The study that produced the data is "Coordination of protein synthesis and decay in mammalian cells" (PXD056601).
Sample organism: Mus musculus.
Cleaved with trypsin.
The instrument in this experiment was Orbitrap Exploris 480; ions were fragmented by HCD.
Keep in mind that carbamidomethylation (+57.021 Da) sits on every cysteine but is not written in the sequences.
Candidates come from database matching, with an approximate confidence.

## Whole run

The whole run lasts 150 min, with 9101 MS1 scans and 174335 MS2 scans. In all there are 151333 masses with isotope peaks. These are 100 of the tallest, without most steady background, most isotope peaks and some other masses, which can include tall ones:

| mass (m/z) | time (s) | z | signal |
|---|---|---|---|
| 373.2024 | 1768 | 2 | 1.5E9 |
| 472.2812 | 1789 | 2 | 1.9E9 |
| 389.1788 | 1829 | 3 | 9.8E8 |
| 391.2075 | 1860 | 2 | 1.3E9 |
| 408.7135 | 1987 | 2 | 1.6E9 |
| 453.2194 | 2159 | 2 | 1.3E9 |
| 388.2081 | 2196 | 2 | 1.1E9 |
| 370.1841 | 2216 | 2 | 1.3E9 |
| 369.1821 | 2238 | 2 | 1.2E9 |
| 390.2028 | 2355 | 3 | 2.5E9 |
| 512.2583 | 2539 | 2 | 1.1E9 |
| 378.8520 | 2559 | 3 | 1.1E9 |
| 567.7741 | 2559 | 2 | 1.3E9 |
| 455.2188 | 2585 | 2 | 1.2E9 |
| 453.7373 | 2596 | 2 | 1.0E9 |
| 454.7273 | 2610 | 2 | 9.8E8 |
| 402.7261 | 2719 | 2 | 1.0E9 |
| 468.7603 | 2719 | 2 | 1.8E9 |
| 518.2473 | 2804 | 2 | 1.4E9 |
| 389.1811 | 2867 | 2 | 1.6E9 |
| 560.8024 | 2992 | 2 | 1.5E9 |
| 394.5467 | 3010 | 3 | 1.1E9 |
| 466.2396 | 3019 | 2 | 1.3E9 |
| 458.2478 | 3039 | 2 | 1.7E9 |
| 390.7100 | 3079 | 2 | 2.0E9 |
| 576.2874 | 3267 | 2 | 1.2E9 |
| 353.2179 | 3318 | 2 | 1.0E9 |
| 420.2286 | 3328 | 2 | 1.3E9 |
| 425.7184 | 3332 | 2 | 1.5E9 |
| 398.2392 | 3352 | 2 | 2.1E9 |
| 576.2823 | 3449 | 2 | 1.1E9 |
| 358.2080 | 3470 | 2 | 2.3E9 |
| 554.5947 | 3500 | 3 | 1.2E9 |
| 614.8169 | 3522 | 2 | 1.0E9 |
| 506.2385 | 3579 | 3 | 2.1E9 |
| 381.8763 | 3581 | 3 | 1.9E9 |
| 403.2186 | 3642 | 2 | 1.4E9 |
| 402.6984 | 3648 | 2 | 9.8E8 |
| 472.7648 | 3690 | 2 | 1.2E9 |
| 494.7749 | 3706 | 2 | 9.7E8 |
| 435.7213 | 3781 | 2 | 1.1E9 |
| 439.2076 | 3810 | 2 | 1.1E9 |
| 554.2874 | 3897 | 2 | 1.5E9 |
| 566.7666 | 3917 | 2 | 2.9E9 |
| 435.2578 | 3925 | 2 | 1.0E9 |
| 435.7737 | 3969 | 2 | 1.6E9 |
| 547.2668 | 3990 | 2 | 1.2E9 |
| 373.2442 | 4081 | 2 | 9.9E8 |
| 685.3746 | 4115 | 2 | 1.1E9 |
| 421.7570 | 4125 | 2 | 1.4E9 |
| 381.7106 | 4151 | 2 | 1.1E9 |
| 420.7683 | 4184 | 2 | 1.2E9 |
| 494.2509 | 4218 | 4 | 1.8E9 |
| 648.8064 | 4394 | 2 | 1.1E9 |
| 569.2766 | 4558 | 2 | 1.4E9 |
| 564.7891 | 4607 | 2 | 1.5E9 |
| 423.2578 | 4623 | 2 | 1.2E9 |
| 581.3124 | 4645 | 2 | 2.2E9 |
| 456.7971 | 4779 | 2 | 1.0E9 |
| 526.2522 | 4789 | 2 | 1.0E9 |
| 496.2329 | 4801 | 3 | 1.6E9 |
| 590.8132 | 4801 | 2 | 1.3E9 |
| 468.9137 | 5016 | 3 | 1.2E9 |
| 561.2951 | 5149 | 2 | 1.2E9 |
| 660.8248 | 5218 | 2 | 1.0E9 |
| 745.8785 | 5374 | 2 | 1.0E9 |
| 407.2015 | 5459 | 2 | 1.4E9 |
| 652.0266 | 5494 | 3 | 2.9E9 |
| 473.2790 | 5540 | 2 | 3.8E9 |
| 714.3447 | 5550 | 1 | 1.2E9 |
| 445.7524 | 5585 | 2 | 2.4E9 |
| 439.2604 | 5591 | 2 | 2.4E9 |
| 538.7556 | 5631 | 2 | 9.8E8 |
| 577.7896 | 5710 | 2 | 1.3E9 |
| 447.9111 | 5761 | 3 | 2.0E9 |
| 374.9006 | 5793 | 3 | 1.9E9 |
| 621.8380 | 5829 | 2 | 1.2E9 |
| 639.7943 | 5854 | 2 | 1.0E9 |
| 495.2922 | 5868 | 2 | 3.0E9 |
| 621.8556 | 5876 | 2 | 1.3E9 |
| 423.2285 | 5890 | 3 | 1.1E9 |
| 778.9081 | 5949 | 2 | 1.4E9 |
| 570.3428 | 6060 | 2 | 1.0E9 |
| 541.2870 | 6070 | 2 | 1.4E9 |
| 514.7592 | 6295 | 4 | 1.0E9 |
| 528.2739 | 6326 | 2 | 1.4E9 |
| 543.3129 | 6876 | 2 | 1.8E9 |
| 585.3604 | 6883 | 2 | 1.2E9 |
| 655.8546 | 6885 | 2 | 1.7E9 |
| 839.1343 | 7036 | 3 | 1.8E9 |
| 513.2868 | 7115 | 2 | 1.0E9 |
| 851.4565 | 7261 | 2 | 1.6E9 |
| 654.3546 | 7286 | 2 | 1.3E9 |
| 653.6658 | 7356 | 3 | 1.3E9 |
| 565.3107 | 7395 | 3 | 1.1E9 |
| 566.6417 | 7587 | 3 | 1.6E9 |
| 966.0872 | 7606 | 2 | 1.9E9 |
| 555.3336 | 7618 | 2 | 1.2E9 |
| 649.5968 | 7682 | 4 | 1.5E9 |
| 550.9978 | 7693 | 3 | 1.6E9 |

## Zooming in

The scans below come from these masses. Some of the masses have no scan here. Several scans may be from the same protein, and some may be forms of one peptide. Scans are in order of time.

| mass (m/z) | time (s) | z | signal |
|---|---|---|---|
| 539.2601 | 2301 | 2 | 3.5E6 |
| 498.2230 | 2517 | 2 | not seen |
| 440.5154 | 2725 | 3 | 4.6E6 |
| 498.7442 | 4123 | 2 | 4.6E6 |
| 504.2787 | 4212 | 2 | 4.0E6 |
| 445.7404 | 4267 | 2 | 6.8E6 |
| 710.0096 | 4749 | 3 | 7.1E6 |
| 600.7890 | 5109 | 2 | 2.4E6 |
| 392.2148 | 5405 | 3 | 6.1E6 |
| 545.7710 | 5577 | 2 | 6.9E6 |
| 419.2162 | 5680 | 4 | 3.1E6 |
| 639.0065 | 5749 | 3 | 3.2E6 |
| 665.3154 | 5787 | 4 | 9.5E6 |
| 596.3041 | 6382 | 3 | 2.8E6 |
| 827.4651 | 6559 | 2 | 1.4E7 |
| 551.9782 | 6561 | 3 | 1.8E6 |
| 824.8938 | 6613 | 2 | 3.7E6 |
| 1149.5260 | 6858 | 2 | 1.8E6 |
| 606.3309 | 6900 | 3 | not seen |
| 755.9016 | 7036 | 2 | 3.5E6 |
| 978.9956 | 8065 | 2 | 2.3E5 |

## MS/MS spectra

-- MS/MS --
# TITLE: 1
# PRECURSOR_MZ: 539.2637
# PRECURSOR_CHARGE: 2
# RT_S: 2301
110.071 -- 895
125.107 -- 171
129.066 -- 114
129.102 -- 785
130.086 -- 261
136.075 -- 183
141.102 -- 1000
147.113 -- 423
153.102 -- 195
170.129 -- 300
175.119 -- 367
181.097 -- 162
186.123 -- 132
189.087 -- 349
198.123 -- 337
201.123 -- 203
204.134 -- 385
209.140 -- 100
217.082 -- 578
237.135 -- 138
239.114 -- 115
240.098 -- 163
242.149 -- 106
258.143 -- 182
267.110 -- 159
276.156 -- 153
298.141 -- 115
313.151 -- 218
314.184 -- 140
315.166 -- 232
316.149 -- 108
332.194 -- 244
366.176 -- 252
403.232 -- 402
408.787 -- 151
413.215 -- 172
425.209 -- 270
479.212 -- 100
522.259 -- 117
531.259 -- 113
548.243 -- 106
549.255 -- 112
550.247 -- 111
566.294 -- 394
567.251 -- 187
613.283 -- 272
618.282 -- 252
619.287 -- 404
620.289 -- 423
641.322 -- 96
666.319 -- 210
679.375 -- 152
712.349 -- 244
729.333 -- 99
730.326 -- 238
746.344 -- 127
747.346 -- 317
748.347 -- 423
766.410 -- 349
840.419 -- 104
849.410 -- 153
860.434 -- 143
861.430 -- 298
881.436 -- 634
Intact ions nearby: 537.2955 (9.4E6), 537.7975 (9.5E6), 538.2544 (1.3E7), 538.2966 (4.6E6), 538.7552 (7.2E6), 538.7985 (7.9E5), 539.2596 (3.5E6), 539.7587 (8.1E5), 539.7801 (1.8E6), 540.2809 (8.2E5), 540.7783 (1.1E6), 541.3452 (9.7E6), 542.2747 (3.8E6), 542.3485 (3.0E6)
What each peak is: y1 +K (147.11); y2 +E (276.16); y5 +SYS (613.28); y6 +V (712.35); y7 +H (849.41); y7(2+) (425.21); b3 +VEH (366.18); y1-H2O (129.10); y1-NH3 (130.09); y2-H2O (258.14); y5-H2O(2+) (298.14); a2 (201.12); immonium H (110.07); immonium Y (136.08)
Rank 1: VEHVSYSEK
Assignment confidence: very high, 99%

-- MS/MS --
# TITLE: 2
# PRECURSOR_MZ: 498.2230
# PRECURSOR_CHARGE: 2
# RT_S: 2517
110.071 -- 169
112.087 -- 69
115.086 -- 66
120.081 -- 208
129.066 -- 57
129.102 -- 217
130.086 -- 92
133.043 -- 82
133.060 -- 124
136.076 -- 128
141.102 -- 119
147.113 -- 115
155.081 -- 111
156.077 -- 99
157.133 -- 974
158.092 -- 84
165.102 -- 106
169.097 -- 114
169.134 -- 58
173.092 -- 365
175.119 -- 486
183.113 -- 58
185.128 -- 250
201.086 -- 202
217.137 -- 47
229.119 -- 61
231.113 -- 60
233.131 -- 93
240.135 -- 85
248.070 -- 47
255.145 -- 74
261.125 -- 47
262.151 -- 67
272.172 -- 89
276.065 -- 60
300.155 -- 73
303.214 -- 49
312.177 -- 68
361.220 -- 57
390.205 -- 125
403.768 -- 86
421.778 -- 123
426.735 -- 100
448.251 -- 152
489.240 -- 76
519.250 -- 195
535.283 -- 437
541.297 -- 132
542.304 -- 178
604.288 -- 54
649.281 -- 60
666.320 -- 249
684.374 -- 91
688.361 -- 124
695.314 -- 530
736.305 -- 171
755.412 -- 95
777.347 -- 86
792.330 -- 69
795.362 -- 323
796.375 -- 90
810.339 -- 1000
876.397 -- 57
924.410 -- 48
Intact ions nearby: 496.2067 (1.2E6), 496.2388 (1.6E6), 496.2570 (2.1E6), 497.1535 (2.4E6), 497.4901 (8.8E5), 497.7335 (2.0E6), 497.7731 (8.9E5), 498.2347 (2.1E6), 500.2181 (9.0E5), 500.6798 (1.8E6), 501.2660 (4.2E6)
What each peak is: y1 +R (175.12); y2 +S (262.15); y3 +Q (390.21); y4 +E (519.25); y5 +F (666.32); y6 +E (795.36); y7 +E (924.41); b2 +AE (201.09); y1-NH3 (158.09); y6-H2O (777.35); a2 (173.09); immonium R-NH3 (112.09); immonium F (120.08)
Rank 1: AEEFEQSR
Assignment confidence: very high, 99%

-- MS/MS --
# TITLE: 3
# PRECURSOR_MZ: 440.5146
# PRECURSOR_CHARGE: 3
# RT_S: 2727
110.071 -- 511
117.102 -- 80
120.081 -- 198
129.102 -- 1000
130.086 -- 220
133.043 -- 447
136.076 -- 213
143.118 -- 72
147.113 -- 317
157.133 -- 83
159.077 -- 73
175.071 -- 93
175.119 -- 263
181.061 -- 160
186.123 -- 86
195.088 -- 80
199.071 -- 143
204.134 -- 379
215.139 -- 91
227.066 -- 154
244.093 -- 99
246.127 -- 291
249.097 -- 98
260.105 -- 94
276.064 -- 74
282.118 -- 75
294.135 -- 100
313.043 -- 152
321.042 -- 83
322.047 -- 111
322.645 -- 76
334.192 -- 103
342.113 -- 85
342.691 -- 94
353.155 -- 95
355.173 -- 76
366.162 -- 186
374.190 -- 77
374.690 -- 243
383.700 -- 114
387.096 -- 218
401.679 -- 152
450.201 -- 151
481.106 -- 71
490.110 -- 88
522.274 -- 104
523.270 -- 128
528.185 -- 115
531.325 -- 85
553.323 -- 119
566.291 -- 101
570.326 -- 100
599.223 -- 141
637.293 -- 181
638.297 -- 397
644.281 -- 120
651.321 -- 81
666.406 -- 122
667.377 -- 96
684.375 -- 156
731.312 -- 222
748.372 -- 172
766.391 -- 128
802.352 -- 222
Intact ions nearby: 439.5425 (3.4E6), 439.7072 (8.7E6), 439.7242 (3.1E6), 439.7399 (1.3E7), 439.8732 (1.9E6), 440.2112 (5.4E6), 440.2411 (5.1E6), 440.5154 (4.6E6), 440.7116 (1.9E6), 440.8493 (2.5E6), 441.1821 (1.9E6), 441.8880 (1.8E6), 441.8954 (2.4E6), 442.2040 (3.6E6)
What each peak is: y1 +K (147.11); y2 +G (204.13); y4 +MD (450.20); y5(2+) +H (294.14); y6 +G (644.28); y6(2+) (322.65); y7 +S (731.31); y7(2+) (366.16); y8 +A (802.35); y8(2+) (401.68); y1-H2O (129.10); y1-NH3 (130.09); y2-H2O (186.12); b2-H2O (227.07); b3-H2O (387.10); internal SGH (282.12); internal ASGH (353.16); immonium H (110.07); immonium C(cam) (133.04)
Rank 1: EDCIASGHMDGK
Assignment confidence: very high, 99%

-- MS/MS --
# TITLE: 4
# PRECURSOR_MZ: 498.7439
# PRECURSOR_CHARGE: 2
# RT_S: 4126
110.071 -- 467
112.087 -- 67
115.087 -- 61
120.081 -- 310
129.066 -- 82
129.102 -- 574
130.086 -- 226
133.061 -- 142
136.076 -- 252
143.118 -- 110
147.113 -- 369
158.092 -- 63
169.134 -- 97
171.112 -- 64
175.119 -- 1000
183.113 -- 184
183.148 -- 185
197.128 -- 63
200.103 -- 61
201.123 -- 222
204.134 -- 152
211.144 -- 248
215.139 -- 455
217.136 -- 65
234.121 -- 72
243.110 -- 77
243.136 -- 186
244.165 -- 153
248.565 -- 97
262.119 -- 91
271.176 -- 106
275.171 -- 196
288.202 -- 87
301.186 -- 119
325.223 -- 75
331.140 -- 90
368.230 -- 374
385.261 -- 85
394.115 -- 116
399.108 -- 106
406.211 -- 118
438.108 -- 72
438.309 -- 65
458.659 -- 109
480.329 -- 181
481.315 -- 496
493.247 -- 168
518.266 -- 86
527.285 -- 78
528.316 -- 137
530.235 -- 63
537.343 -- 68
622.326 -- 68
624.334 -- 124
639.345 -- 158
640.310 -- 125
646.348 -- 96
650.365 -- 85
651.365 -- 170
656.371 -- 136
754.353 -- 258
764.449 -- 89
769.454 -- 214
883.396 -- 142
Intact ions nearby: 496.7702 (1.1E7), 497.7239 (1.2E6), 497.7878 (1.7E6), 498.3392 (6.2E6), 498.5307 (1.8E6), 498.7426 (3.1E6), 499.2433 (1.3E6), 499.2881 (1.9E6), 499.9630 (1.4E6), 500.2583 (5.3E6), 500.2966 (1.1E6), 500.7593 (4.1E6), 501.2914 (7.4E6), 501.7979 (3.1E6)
What each peak is: y1 +K (147.11); y2 +G (204.13); y3 +A (275.17); y4 +M (406.21); y5 +S (493.25); y6 +F (640.31); y7 +N (754.35); y8 +E (883.40); b2 +LE (243.14); y1-H2O (129.10); y1-NH3 (130.09); a2 (215.14); immonium F (120.08)
Rank 1: LENFSMAGK
Assignment confidence: very high, 99%
Probably mixed in: EVLQNLGPK, 2+, precursor 499.29. Ions: y2 (244.17); y3 (301.19); y5 (528.32); y6 (656.37); y7 (769.45)

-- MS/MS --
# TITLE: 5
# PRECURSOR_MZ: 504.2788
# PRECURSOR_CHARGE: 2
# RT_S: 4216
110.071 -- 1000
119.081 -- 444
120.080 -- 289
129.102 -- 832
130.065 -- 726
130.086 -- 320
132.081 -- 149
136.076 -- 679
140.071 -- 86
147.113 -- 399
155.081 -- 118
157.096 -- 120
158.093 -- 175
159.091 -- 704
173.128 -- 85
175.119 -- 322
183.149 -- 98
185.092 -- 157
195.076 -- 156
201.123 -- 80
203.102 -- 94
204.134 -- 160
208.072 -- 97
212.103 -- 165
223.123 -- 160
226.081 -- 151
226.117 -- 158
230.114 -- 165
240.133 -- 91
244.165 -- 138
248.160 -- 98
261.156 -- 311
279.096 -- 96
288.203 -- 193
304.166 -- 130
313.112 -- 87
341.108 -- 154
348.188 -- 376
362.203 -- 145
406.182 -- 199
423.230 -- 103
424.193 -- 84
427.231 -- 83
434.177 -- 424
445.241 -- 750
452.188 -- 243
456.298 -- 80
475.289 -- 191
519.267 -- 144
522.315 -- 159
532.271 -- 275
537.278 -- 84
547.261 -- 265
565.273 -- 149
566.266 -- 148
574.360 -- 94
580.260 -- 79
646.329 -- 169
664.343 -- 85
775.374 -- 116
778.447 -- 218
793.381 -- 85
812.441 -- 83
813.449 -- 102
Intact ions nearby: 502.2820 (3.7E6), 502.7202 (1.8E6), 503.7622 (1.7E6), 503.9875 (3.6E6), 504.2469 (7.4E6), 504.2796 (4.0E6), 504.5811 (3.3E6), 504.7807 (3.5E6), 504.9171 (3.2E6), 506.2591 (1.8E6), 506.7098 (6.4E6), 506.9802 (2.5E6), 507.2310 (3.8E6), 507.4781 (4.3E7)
What each peak is: y1 +K (147.11); y2 +T (248.16); y3 +N (362.20); y4 +L (475.29); y5 +V (574.36); y7 +GF (778.45); b2 +TQ (230.11); y1-H2O (129.10); y1-NH3 (130.09); y8-NH3(2+) (445.24); b2-H2O (212.10); immonium F (120.08)
Rank 1: TQGFVLNTK
Assignment confidence: very high, 99%
Probably mixed in: ENAHIVEWSPSGGK, 3+, precursor 504.25. Ions: y2 (204.13); y3 (261.16); y4 (348.19); b4 (452.19); y6 (532.27); b5 (565.27); b6 (664.34); b7 (793.38)

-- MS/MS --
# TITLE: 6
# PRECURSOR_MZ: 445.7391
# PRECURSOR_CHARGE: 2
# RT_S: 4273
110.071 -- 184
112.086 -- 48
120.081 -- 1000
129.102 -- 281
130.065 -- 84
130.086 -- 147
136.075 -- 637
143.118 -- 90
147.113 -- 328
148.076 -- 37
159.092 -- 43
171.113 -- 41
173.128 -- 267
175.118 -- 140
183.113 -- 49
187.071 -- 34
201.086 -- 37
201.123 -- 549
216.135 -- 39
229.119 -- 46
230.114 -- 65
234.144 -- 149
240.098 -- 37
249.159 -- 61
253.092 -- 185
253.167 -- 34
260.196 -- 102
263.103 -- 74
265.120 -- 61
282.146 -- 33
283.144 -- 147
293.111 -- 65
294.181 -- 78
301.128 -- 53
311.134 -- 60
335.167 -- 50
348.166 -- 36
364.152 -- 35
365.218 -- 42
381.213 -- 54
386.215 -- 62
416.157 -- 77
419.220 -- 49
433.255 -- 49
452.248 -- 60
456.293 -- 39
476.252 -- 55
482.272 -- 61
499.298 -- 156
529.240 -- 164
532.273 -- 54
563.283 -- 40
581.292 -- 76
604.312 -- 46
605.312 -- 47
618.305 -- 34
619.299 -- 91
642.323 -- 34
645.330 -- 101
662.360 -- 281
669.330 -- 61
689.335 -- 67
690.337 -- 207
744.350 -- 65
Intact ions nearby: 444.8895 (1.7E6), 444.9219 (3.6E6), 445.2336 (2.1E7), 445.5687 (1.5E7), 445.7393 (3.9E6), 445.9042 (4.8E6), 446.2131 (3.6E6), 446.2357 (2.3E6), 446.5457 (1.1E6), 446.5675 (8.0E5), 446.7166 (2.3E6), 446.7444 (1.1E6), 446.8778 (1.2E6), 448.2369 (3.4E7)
What each peak is: no ion series assigned
Rank 1: no peptide assigned

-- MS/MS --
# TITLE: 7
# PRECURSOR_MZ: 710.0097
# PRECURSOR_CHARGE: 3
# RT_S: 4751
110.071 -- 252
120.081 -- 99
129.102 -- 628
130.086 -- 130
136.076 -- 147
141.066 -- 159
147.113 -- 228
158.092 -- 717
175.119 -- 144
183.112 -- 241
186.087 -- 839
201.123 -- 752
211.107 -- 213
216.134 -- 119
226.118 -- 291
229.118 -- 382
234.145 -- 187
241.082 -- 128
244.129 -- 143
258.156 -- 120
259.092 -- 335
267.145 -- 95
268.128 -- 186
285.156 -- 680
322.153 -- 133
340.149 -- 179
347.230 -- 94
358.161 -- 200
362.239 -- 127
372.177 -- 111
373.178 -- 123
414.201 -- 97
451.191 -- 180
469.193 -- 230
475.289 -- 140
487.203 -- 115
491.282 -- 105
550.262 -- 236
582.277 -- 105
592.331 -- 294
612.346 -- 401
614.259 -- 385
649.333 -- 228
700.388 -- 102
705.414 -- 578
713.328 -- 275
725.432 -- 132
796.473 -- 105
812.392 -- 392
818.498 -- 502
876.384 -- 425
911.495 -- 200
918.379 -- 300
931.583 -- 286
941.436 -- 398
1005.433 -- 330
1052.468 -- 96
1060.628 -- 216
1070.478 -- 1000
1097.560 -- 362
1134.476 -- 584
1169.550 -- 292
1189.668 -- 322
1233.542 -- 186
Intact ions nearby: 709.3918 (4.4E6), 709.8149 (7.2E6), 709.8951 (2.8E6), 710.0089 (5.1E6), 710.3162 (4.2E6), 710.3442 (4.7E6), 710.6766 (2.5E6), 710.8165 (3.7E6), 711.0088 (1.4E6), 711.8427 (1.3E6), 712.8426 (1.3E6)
What each peak is: y1 +K (147.11); y2 +S (234.15); y3 +L (347.23); y4 +Q (475.29); y5 +H (612.35); y6 +I (725.43); y7 +A (796.47); y8 +D (911.50); y10 +GE (1097.56); b2 +DK (244.13); b8 (918.38); y1-H2O (129.10); y1-NH3 (130.09); b2-H2O (226.12); b10-H2O (1070.48); a2 (216.13); immonium H (110.07)
Rank 1: DKETNNTDLGEDAIHQLSK
Assignment confidence: very high, 99%
Probably mixed in: EVEELILTESKK, 2+, precursor 709.39. Ions: b2 (229.12); b3 (358.16); y3 (362.24); b4 (487.20); y4 (491.28); y5 (592.33); y6 (705.41); y7 (818.50); y8 (931.58); y9 (1060.63); y10 (1189.67)

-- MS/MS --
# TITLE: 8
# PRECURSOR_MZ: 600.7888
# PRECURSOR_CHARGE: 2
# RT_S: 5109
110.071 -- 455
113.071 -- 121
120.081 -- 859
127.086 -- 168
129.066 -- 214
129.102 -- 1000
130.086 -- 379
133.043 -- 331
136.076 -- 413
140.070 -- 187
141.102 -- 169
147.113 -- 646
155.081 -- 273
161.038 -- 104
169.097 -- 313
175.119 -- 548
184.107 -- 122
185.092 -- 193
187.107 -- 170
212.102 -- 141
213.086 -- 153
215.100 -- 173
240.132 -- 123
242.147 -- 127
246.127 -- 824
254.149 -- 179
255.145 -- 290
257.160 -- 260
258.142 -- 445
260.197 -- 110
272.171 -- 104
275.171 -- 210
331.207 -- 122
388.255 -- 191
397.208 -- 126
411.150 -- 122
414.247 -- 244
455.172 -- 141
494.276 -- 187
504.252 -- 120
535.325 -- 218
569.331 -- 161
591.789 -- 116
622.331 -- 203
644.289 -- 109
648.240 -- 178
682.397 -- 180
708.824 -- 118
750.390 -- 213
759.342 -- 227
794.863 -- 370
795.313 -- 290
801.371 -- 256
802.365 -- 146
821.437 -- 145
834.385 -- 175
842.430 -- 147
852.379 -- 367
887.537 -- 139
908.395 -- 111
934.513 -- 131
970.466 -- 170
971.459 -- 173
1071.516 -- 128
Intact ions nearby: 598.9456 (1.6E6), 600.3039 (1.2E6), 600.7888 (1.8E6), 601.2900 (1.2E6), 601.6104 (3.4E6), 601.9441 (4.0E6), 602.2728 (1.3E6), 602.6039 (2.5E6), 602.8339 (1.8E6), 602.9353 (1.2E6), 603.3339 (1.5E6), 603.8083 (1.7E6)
What each peak is: y1 +K (147.11); y2 +Q (275.17); y3 +L (388.26); y4 +F (535.33); y5 +F (682.40); y6 +C (842.43); y7 +E (971.46); y1-H2O (129.10); y1-NH3 (130.09); y2-H2O (257.16); y2-NH3 (258.14); b2-H2O (212.10); b2-NH3 (213.09); b5-H2O (648.24); b6-H2O (795.31); b7-H2O (908.40); precursor-H2O(2+) (591.79); internal CFF (455.17); immonium F (120.08); immonium C(cam) (133.04)
Rank 1: QTECFFLQK
Assignment confidence: very high, 99%

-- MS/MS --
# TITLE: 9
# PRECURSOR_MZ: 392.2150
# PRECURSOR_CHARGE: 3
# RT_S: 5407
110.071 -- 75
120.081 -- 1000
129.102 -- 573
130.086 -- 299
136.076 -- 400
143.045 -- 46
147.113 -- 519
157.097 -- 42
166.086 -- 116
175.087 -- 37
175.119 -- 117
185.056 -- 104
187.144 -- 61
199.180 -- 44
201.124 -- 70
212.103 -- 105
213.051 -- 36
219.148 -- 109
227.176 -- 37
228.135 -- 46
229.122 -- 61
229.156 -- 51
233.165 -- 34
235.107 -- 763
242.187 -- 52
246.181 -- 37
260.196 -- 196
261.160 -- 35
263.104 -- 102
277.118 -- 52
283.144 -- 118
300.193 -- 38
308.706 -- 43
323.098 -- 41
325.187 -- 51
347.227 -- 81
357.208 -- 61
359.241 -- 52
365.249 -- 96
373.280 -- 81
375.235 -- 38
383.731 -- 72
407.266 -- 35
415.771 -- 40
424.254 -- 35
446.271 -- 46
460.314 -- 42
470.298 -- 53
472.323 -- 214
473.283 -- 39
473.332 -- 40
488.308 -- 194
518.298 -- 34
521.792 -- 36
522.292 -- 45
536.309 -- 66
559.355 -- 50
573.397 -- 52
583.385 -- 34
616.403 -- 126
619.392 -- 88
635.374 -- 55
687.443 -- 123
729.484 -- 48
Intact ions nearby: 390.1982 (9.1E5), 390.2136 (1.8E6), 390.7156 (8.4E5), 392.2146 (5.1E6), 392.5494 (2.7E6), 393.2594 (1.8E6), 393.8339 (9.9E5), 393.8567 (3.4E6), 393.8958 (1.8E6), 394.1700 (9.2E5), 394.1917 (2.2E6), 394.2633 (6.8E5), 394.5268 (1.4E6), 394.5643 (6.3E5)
What each peak is: y1 +K (147.11); y2 +L (260.20); y3 +L (373.28); y3(2+) (187.14); y4 +D (488.31); y5 +K (616.40); y5(2+) (308.71); y6 +L (729.48); y6(2+) (365.25); y7(2+) +T (415.77); y8(2+) +D (473.28); y1-H2O (129.10); y1-NH3 (130.09); y2-H2O (242.19); y4-H2O (470.30); y5-NH3(2+) (300.19); y9-NH3(2+) (521.79); b2-NH3 (213.05); y9-NH3(2+)+i (522.29)
Rank 1: DNDTLKDLLK
Assignment confidence: very high, 99%

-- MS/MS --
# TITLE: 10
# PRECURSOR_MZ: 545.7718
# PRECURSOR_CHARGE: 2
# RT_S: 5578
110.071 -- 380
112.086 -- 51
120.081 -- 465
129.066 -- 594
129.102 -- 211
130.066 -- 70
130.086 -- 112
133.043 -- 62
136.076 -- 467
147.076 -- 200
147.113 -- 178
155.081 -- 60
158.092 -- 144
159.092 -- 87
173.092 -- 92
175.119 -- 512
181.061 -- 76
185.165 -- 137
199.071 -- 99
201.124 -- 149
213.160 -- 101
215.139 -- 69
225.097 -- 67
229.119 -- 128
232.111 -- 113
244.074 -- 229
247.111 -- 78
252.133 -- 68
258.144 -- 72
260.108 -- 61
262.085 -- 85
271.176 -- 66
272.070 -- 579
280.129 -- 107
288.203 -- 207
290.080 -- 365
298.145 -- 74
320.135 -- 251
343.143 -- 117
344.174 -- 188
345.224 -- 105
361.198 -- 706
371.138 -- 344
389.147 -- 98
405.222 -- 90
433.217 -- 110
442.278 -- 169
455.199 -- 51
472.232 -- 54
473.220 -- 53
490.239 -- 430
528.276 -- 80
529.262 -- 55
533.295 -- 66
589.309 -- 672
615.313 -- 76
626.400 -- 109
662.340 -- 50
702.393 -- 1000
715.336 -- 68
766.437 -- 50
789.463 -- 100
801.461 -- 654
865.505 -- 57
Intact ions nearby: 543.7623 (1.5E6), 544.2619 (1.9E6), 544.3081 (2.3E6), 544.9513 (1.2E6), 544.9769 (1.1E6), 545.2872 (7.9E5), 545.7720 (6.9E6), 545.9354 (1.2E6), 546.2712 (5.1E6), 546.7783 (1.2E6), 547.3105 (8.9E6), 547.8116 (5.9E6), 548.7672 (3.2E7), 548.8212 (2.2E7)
What each peak is: y1 +R (175.12); y2 +W (361.20); y3 +E (490.24); y4 +V (589.31); y5 +L (702.39); y6 +V (801.46); b2 +EC (290.08); b3 +V (389.15); y1-NH3 (158.09); y2-NH3 (344.17); y3-H2O (472.23); b2-H2O (272.07); b3-H2O (371.14); a2 (262.09); internal VL-CO (185.17); internal VE-CO (201.12); internal VL (213.16); internal VE (229.12); internal CV-CO (232.11); internal CV (260.11); immonium R-NH3 (112.09); immonium C(cam) (133.04); immonium W (159.09)
Rank 1: ECVLVEWR
Assignment confidence: very high, 99%

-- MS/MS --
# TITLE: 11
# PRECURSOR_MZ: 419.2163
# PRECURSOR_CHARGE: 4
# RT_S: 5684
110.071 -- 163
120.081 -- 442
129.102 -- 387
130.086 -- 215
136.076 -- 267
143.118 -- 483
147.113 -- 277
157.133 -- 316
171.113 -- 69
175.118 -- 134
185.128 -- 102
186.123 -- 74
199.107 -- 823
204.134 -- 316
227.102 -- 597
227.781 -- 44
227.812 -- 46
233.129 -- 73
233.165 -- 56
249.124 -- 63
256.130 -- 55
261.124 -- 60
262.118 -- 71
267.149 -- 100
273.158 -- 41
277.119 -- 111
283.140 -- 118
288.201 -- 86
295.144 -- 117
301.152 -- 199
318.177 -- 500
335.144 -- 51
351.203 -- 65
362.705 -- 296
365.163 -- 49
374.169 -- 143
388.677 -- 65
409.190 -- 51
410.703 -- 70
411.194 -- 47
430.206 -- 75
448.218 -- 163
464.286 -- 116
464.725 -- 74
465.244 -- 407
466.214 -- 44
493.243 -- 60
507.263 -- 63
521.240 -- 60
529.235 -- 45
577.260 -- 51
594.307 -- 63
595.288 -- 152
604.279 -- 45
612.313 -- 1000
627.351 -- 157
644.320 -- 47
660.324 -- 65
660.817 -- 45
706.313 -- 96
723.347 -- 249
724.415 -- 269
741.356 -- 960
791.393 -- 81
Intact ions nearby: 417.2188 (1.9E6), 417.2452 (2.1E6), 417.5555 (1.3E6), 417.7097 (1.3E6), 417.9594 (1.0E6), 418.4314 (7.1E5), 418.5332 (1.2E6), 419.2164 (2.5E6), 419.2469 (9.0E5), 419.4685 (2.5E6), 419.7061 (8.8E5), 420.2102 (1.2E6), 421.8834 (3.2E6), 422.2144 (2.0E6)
What each peak is: y1 +K (147.11); y4 +TCV (507.26); y5 +H (644.32); y6 +F (791.39); y7(2+) +H (464.73); y10(2+) +LDY (660.32); b2 +GI (171.11); y1-H2O (129.10); y1-NH3 (130.09); a2 (143.12); immonium H (110.07); immonium F (120.08); immonium Y (136.08)
Rank 1: GIAILDYHFHTCVK
Assignment confidence: very high, 99%

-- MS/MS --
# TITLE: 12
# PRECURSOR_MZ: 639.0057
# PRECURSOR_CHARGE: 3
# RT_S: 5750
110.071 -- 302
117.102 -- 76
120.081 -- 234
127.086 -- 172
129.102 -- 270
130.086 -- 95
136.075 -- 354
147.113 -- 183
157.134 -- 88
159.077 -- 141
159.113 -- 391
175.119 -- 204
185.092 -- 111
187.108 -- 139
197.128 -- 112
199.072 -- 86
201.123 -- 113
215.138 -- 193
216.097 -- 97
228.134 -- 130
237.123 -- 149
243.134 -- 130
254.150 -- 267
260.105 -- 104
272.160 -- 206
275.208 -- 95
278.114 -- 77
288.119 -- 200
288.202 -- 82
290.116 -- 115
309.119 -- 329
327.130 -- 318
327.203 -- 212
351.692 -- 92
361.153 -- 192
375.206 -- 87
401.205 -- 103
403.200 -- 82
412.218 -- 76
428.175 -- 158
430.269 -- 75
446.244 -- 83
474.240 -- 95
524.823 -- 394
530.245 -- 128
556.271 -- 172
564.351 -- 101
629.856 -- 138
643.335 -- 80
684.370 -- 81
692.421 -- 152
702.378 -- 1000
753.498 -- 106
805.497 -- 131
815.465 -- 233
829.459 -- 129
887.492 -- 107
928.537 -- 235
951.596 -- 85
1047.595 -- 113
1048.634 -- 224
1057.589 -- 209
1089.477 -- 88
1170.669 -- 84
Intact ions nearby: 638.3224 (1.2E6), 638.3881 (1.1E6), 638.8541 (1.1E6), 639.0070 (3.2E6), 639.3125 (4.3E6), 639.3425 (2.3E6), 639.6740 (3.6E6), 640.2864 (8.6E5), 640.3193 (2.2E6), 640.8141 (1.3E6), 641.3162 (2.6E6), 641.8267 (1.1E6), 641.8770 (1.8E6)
What each peak is: y1 +K (147.11); y2 +K (275.21); y6 (702.38); y6(2+) (351.69); y7 +L (815.47); y8 +L (928.54); y9 +E (1057.59); y10 +I (1170.67); y1-H2O (129.10); y1-NH3 (130.09); y3-NH3(2+) (187.11); y6-H2O (684.37); b2-H2O (199.07); b3-H2O (327.13); internal ISA-H2O (254.15); internal ISA (272.16); internal SAE (288.12); internal ISAE (401.21); internal PTND (428.18); internal PTNDK (556.27)
Rank 1: ESQISAEIELLPTNDKK
Assignment confidence: high, 90%

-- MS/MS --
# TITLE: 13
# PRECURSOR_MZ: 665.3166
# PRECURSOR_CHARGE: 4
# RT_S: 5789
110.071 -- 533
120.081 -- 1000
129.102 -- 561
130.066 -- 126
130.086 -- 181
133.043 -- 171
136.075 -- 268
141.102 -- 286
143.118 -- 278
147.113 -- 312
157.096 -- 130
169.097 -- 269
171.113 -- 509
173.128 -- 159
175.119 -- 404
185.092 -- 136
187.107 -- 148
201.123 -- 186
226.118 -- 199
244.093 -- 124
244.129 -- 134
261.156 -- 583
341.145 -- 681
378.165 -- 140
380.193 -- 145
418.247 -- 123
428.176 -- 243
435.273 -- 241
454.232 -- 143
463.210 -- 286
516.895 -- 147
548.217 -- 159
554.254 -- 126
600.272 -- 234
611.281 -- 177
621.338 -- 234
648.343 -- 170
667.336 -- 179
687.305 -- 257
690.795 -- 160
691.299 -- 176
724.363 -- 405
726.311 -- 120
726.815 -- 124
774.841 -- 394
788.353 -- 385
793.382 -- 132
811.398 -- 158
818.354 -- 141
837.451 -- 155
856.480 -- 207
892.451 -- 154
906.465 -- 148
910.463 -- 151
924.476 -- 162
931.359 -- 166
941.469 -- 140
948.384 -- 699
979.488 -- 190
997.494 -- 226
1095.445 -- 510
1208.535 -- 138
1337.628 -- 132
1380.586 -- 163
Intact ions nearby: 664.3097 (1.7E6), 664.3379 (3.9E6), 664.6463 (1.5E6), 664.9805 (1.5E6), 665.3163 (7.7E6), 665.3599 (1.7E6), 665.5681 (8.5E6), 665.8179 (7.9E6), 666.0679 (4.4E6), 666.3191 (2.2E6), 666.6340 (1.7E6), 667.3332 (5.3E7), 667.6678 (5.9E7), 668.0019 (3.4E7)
What each peak is: y1 +K (147.11); y2 +N (261.16); y4 +SD (463.21); y5 +H (600.27); y6 +S (687.31); y7 +T (788.35); y8 +C (948.38); y9 +F (1095.45); y10 +L (1208.54); y12 +GD (1380.59); y12(2+) (690.80); y13(2+) +A (726.31); y14(2+) +P (774.84); y14(3+) (516.90); y15(2+) +S (818.35); b2 +LG (171.11); b7 (724.36); b8 +I (837.45); b9 +S (924.48); y1-H2O (129.10); y1-NH3 (130.09); y2-NH3 (244.13); y8-NH3 (931.36); b9-H2O (906.47); a2 (143.12); internal PA-CO (141.10); internal SP-CO (157.10); internal PA (169.10); internal SI-CO (173.13); internal SP (185.09); internal SV (187.11); internal SI (201.12); internal PAG (226.12); internal AGD (244.09); internal PAGD (341.15); internal IEH (380.19); internal PAGDL (454.23); immonium H (110.07); immonium F (120.08); immonium C(cam) (133.04); y12(2+)+i (691.30); y13(2+)+i (726.82)
Rank 1: LGSSIEHISVSPAGDLFCTSHSDNK
Assignment confidence: very high, 99%

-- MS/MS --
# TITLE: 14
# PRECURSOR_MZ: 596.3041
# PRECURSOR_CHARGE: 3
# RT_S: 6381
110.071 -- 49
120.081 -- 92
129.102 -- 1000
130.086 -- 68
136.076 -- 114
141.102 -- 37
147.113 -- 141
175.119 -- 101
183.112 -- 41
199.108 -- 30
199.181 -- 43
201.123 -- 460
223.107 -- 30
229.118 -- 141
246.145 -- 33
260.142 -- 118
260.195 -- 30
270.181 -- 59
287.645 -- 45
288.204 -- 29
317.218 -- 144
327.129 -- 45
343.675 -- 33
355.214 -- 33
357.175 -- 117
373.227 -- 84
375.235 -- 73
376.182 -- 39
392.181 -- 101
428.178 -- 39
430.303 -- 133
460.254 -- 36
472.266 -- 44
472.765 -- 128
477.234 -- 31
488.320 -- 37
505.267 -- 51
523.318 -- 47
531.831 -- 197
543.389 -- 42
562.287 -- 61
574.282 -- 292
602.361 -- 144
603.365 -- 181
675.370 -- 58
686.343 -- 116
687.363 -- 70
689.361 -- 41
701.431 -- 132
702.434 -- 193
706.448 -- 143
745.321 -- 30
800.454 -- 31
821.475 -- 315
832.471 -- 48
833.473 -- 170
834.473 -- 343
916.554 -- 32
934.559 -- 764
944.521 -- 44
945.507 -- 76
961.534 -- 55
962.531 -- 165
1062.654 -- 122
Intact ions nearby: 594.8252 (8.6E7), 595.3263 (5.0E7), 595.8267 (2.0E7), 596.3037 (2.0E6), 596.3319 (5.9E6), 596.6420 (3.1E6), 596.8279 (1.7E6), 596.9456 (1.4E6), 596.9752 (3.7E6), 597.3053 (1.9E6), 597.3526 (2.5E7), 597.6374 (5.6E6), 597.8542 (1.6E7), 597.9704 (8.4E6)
Compared with scan 12, this peptide measures about 128.10 Da lighter. Shared peaks include that scan's y1. Moved by the same mass, divided by the ion's charge: that scan's y6 to 574.28 (y5 here), y6(2+) to 287.65 (y5(2+) here), y7 to 687.36 (y6 here).
What each peak is: y1 +K (147.11); y3 +ND (376.18); y4 +T (477.23); y5 +P (574.28); y5(2+) (287.65); y6 +L (687.36); y7 +L (800.45); y1-H2O (129.10); y1-NH3 (130.09); b3-H2O (327.13)
Rank 1: ESQISAEIELLPTNDK
Assignment confidence: high, 90%
Probably mixed in: DLQMVNISLR, 2+, precursor 594.82. Ions: y1 (175.12); b2 (229.12); y2 (288.20); b3 (357.18); y3 (375.24); y4 (488.32); y5 (602.36); y6 (701.43); y7 (832.47)

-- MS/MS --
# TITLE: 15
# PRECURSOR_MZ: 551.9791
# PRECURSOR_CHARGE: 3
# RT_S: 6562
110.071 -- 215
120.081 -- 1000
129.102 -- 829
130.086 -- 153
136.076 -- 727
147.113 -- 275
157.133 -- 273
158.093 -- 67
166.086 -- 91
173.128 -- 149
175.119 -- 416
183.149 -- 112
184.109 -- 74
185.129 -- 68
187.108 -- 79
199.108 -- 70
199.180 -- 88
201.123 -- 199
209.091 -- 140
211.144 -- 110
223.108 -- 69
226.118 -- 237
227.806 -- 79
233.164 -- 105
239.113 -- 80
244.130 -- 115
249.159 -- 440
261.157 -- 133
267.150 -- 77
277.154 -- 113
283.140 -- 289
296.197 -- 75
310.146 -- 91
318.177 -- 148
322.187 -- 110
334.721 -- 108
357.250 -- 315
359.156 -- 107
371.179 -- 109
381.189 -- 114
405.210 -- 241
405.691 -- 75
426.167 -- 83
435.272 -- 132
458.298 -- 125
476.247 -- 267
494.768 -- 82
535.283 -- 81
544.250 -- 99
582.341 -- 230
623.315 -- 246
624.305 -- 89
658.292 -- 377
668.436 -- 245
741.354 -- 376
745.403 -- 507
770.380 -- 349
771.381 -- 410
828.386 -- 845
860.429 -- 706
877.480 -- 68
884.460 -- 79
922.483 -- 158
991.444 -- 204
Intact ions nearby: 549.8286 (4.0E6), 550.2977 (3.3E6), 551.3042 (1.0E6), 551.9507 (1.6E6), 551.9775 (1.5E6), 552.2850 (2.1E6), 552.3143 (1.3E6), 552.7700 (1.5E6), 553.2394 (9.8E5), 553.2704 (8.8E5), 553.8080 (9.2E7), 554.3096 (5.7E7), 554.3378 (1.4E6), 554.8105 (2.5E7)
What each peak is: y1 +K (147.11); y3 +PL (357.25); y4 +T (458.30); y6 +PI (668.44); y6(2+) (334.72); b2 +IS (201.12); y1-H2O (129.10); y1-NH3 (130.09); b3-H2O (296.20); a2 (173.13)
Rank 1: ISLPGQMTGTPITPLK
Assignment confidence: high, 90%
Probably mixed in: THAAYNLLFFASGGGK, 3+, precursor 551.95. Ions: b2 (239.11); y3 (261.16); y4 (318.18); b4 (381.19); y5 (405.21); y6 (476.25); b5 (544.25); y7 (623.32); b6 (658.29); y8 (770.38); b7 (771.38); b8 (884.46)

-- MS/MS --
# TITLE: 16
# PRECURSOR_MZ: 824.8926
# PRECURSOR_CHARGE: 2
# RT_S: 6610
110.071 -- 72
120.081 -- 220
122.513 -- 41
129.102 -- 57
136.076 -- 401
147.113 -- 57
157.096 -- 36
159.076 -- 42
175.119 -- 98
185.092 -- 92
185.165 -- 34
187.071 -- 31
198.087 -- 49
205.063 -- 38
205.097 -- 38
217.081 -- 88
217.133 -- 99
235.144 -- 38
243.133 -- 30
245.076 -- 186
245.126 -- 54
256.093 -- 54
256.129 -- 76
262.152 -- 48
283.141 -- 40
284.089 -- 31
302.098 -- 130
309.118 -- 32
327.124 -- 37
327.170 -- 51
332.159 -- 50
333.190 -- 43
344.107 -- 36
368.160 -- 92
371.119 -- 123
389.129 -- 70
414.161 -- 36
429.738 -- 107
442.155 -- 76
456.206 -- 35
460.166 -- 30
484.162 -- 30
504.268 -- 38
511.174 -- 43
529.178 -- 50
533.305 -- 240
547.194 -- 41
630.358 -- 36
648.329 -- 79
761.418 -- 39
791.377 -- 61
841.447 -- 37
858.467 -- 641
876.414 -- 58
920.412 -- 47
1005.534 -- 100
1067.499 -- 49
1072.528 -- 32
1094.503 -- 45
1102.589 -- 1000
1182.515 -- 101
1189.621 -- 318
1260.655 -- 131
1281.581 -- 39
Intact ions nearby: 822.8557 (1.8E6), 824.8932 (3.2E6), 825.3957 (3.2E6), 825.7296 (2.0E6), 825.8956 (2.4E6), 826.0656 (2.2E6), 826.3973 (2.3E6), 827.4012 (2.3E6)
What each peak is: y1 +R (175.12); y2 +S (262.15); y3 +A (333.19); y5 +SL (533.31); y6 +D (648.33); y7 +L (761.42); y8 +P (858.47); y8(2+) (429.74); y9 +F (1005.53); y10 +P (1102.59); y11 +S (1189.62); y12 +A (1260.66); b2 +DE (245.08); b3 +G (302.10); b4 +S (389.13); b5 +A (460.17); b6 +S (547.19); y2-NH3 (245.13); y8-NH3 (841.45); b3-H2O (284.09); b4-H2O (371.12); b5-H2O (442.16); a2 (217.08); internal SP-CO (157.10); internal SA (159.08); internal SP (185.09); internal EG (187.07); internal ASP (256.13); internal SPF (332.16); immonium F (120.08)
Rank 1: DEGSASPFPLDSLASR
Assignment confidence: very high, 99%

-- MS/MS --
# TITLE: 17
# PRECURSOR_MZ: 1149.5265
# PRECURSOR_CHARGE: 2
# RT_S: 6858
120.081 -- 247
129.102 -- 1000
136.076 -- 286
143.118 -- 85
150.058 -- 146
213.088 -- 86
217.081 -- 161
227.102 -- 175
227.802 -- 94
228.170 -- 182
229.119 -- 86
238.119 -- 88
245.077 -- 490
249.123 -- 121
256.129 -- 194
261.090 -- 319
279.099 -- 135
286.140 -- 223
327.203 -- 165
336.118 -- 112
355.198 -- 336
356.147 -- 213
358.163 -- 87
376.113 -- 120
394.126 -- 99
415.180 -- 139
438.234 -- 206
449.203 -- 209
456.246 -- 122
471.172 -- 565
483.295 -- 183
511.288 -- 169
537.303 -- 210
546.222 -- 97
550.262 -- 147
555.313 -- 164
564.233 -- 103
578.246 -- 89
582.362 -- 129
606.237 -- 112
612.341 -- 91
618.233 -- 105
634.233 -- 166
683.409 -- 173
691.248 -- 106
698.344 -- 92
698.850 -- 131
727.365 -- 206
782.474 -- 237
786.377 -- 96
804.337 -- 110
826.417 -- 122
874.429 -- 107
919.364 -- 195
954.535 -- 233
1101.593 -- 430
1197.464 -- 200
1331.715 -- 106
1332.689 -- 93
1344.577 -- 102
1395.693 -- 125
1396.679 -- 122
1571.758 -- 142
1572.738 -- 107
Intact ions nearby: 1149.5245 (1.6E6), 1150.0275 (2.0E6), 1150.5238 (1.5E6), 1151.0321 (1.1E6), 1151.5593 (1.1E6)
What each peak is: y1 +M (150.06); y2 +E (279.10); y3 +D (394.13); y5 +GL (564.23); y10 (1197.46); b2 +VK (228.17); b5 +PSA (483.30); b6 +V (582.36); b7 +T (683.41); b8 +V (782.47); b10 +GD (954.54); b11 +F (1101.59); b15 (1571.76); b15(2+) (786.38); y2-H2O (261.09); y3-H2O (376.11); y5-H2O (546.22); internal PSA-H2O (238.12); internal PSA (256.13); internal GLD (286.14); internal DYG (336.12); internal PSAV (355.20); internal PEE (356.15); internal LDE (358.16); internal GLDE (415.18); internal DYGL (449.20); internal PSAVT (456.25); internal PEED (471.17); internal PSAVTV (555.31); internal PEEDY (634.23); immonium F (120.08); immonium Y (136.08)
Rank 1: VKPSAVTVGDFPEEDYGLDEM
Assignment confidence: very high, 99%

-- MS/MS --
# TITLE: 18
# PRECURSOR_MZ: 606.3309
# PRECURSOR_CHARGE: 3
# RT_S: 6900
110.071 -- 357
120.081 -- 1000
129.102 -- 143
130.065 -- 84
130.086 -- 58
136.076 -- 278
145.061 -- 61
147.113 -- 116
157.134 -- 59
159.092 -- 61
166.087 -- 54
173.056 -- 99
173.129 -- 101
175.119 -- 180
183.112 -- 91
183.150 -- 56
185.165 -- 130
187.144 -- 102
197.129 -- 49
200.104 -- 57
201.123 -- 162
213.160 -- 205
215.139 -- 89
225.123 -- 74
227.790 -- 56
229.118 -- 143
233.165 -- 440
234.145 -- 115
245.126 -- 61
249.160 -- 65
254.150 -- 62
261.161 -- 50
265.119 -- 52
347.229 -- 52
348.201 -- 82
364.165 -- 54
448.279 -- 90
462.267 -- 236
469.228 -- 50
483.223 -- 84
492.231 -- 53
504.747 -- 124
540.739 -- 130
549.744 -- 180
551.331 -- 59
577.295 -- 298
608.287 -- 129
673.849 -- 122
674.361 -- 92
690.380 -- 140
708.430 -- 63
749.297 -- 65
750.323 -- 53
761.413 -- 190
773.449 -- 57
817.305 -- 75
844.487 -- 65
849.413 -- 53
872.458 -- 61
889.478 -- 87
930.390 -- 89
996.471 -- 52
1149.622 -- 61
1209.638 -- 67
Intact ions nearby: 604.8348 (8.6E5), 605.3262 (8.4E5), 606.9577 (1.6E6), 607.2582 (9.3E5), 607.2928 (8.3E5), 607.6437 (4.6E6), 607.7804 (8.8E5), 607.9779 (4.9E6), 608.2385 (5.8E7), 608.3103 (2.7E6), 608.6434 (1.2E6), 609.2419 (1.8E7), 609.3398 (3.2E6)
What each peak is: y1 +K (147.11); y2 +S (234.15); y3 +I (347.23); y4 +T (448.28); y6 +FL (708.43); y11 (1209.64); y12(2+) +H (673.85); b2 +FI (261.16); y1-H2O (129.10); y1-NH3 (130.09); a2 (233.17); internal PLH (348.20); immonium H (110.07); immonium F (120.08)
Rank 1: FIPLHAEDSVFLTISK
Assignment confidence: high, 95%

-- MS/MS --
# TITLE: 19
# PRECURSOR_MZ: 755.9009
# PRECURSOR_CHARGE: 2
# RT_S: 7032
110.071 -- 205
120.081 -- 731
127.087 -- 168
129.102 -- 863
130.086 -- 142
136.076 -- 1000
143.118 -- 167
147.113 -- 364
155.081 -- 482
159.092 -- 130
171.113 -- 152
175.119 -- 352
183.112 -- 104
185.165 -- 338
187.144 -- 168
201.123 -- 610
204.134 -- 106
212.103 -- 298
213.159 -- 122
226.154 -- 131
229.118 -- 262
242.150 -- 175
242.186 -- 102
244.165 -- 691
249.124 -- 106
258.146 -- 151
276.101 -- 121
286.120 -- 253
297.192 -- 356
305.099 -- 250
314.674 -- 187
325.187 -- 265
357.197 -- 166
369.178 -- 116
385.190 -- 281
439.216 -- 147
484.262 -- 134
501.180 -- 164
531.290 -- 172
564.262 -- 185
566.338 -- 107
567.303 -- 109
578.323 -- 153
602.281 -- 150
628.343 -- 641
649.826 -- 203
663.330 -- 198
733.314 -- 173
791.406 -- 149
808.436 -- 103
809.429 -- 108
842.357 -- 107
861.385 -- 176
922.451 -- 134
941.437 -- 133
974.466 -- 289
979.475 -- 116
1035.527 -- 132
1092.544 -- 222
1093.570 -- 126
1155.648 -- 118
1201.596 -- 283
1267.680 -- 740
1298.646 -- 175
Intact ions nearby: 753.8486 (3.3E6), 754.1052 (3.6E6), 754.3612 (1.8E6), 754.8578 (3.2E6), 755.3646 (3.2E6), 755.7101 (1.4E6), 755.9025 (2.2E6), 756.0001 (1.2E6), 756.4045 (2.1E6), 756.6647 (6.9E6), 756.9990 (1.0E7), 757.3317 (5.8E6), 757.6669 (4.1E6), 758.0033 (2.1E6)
What each peak is: y1 +K (147.11); y3 +YE (439.22); y4 +Y (602.28); y5 +M (733.31); y6 +Q (861.39); y7 +L (974.47); y10 +GGI (1201.60); y11 +P (1298.65); y11(2+) (649.83); b2 +VL (213.16); y1-H2O (129.10); y1-NH3 (130.09); y2-H2O (258.15); a2 (185.17); internal PGG (212.10); internal LPGG (325.19); immonium Y (136.08)
Rank 1: VLPGGILQMYYEK
Assignment confidence: very high, 99%

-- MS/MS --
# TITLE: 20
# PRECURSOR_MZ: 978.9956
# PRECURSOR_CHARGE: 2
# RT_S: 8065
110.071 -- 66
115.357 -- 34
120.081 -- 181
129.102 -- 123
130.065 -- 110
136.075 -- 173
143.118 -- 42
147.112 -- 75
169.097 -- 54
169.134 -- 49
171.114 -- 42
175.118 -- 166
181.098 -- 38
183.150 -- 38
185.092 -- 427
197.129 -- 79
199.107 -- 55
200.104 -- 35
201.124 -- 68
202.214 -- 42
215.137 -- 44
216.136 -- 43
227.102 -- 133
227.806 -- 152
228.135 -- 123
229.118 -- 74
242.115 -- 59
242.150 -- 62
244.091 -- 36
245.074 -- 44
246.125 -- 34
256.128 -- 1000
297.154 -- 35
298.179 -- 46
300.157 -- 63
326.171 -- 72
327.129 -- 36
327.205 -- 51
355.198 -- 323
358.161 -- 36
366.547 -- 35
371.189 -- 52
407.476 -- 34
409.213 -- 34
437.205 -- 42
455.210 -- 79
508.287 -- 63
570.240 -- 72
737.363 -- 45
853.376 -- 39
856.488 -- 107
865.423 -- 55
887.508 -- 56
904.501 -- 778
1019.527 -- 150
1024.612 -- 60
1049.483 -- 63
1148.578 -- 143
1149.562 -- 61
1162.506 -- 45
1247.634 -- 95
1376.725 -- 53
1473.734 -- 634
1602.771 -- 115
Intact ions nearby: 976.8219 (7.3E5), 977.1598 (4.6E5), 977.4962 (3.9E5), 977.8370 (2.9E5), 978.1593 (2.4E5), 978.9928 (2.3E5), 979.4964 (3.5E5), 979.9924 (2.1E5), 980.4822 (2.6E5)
What each peak is: y1 +R (175.12); y4 +SFV (508.29); y7 +PLW (904.50); y8 +D (1019.53); y9 +E (1148.58); y10 +V (1247.63); y12 +PE (1473.73); y12(2+) (737.36); y13 +E (1602.77); b2 +[+42.0106]-AA (185.09); b3 +A (256.13); b4 +V (355.20); a3 (228.14); internal AV-CO (143.12); internal AV (171.11); internal EP-CO (199.11); internal VE-CO (201.12); internal EP (227.10); internal VE (229.12); internal AAV (242.15); internal ED (245.07); internal AVE (300.16); internal VEP (326.17); internal EVE (358.16); internal AAVE (371.19); internal VEPE (455.21); internal PEVED (570.24); immonium F (120.08)
Rank 1: [+42.0106]-AAAVEPEVEDPLWSFVR
Assignment confidence: high, 90%

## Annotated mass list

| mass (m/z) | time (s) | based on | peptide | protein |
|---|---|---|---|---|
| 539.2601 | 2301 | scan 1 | VEHVSYSEK | Ston1 |
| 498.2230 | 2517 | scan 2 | AEEFEQSR | Ston1 |
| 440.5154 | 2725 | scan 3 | EDCIASGHMDGK | Wdr75 |
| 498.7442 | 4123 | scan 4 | LENFSMAGK | Ston1 |
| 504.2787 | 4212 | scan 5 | TQGFVLNTK | Wdr75 |
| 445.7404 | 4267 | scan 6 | no label | - |
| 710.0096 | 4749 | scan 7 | DKETNNTDLGEDAIHQLSK | a variant or close relative of Wdr75 |
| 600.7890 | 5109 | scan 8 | QTECFFLQK | Med28 |
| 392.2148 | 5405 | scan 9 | DNDTLKDLLK | Gorasp2 |
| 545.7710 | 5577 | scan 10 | ECVLVEWR | Wdr75 |
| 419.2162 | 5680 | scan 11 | GIAILDYHFHTCVK | Ston1 |
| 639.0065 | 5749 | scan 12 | ESQISAEIELLPTNDKK | Ap2m1 |
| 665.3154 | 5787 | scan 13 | LGSSIEHISVSPAGDLFCTSHSDNK | Wdr75 |
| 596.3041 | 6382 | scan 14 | ESQISAEIELLPTNDK | Ap2m1 |
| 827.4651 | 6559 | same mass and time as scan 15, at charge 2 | ISLPGQMTGTPITPLK | Gorasp2 |
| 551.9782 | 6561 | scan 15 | ISLPGQMTGTPITPLK | Gorasp2 |
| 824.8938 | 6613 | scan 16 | DEGSASPFPLDSLASR | Ston1 |
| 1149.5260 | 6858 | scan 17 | VKPSAVTVGDFPEEDYGLDEM | Tbcb |
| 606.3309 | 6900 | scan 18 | FIPLHAEDSVFLTISK | Wdr75 |
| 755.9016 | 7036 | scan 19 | VLPGGILQMYYEK | Ston1 |
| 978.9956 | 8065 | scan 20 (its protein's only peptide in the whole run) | [+42.0106]-AAAVEPEVEDPLWSFVR | Vcpkmt (rests on one peptide) |

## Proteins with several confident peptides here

- Scans 1, 2, 4, 11, 16 and 19: 6 peptides of Stonin-1 (Ston1, Q8CDJ8). These scans cover residues 184-199, 295-307, 329-337, 343-351 and 474-495 of its 730 residues.
- Scans 3, 5, 7, 10, 13 and 18: 6 peptides of WD repeat-containing protein 75 (Wdr75, Q3U821) or of its close relatives.
- Scans 9 and 15: 2 peptides of Golgi reassembly-stacking protein 2 (Gorasp2, Q99JX3). These scans cover residues 51-60 and 213-228 of its 451 residues.
- Scans 12 and 14: 2 peptides of AP-2 complex subunit mu (Ap2m1, P84091). These scans cover residues 363-379 of its 435 residues.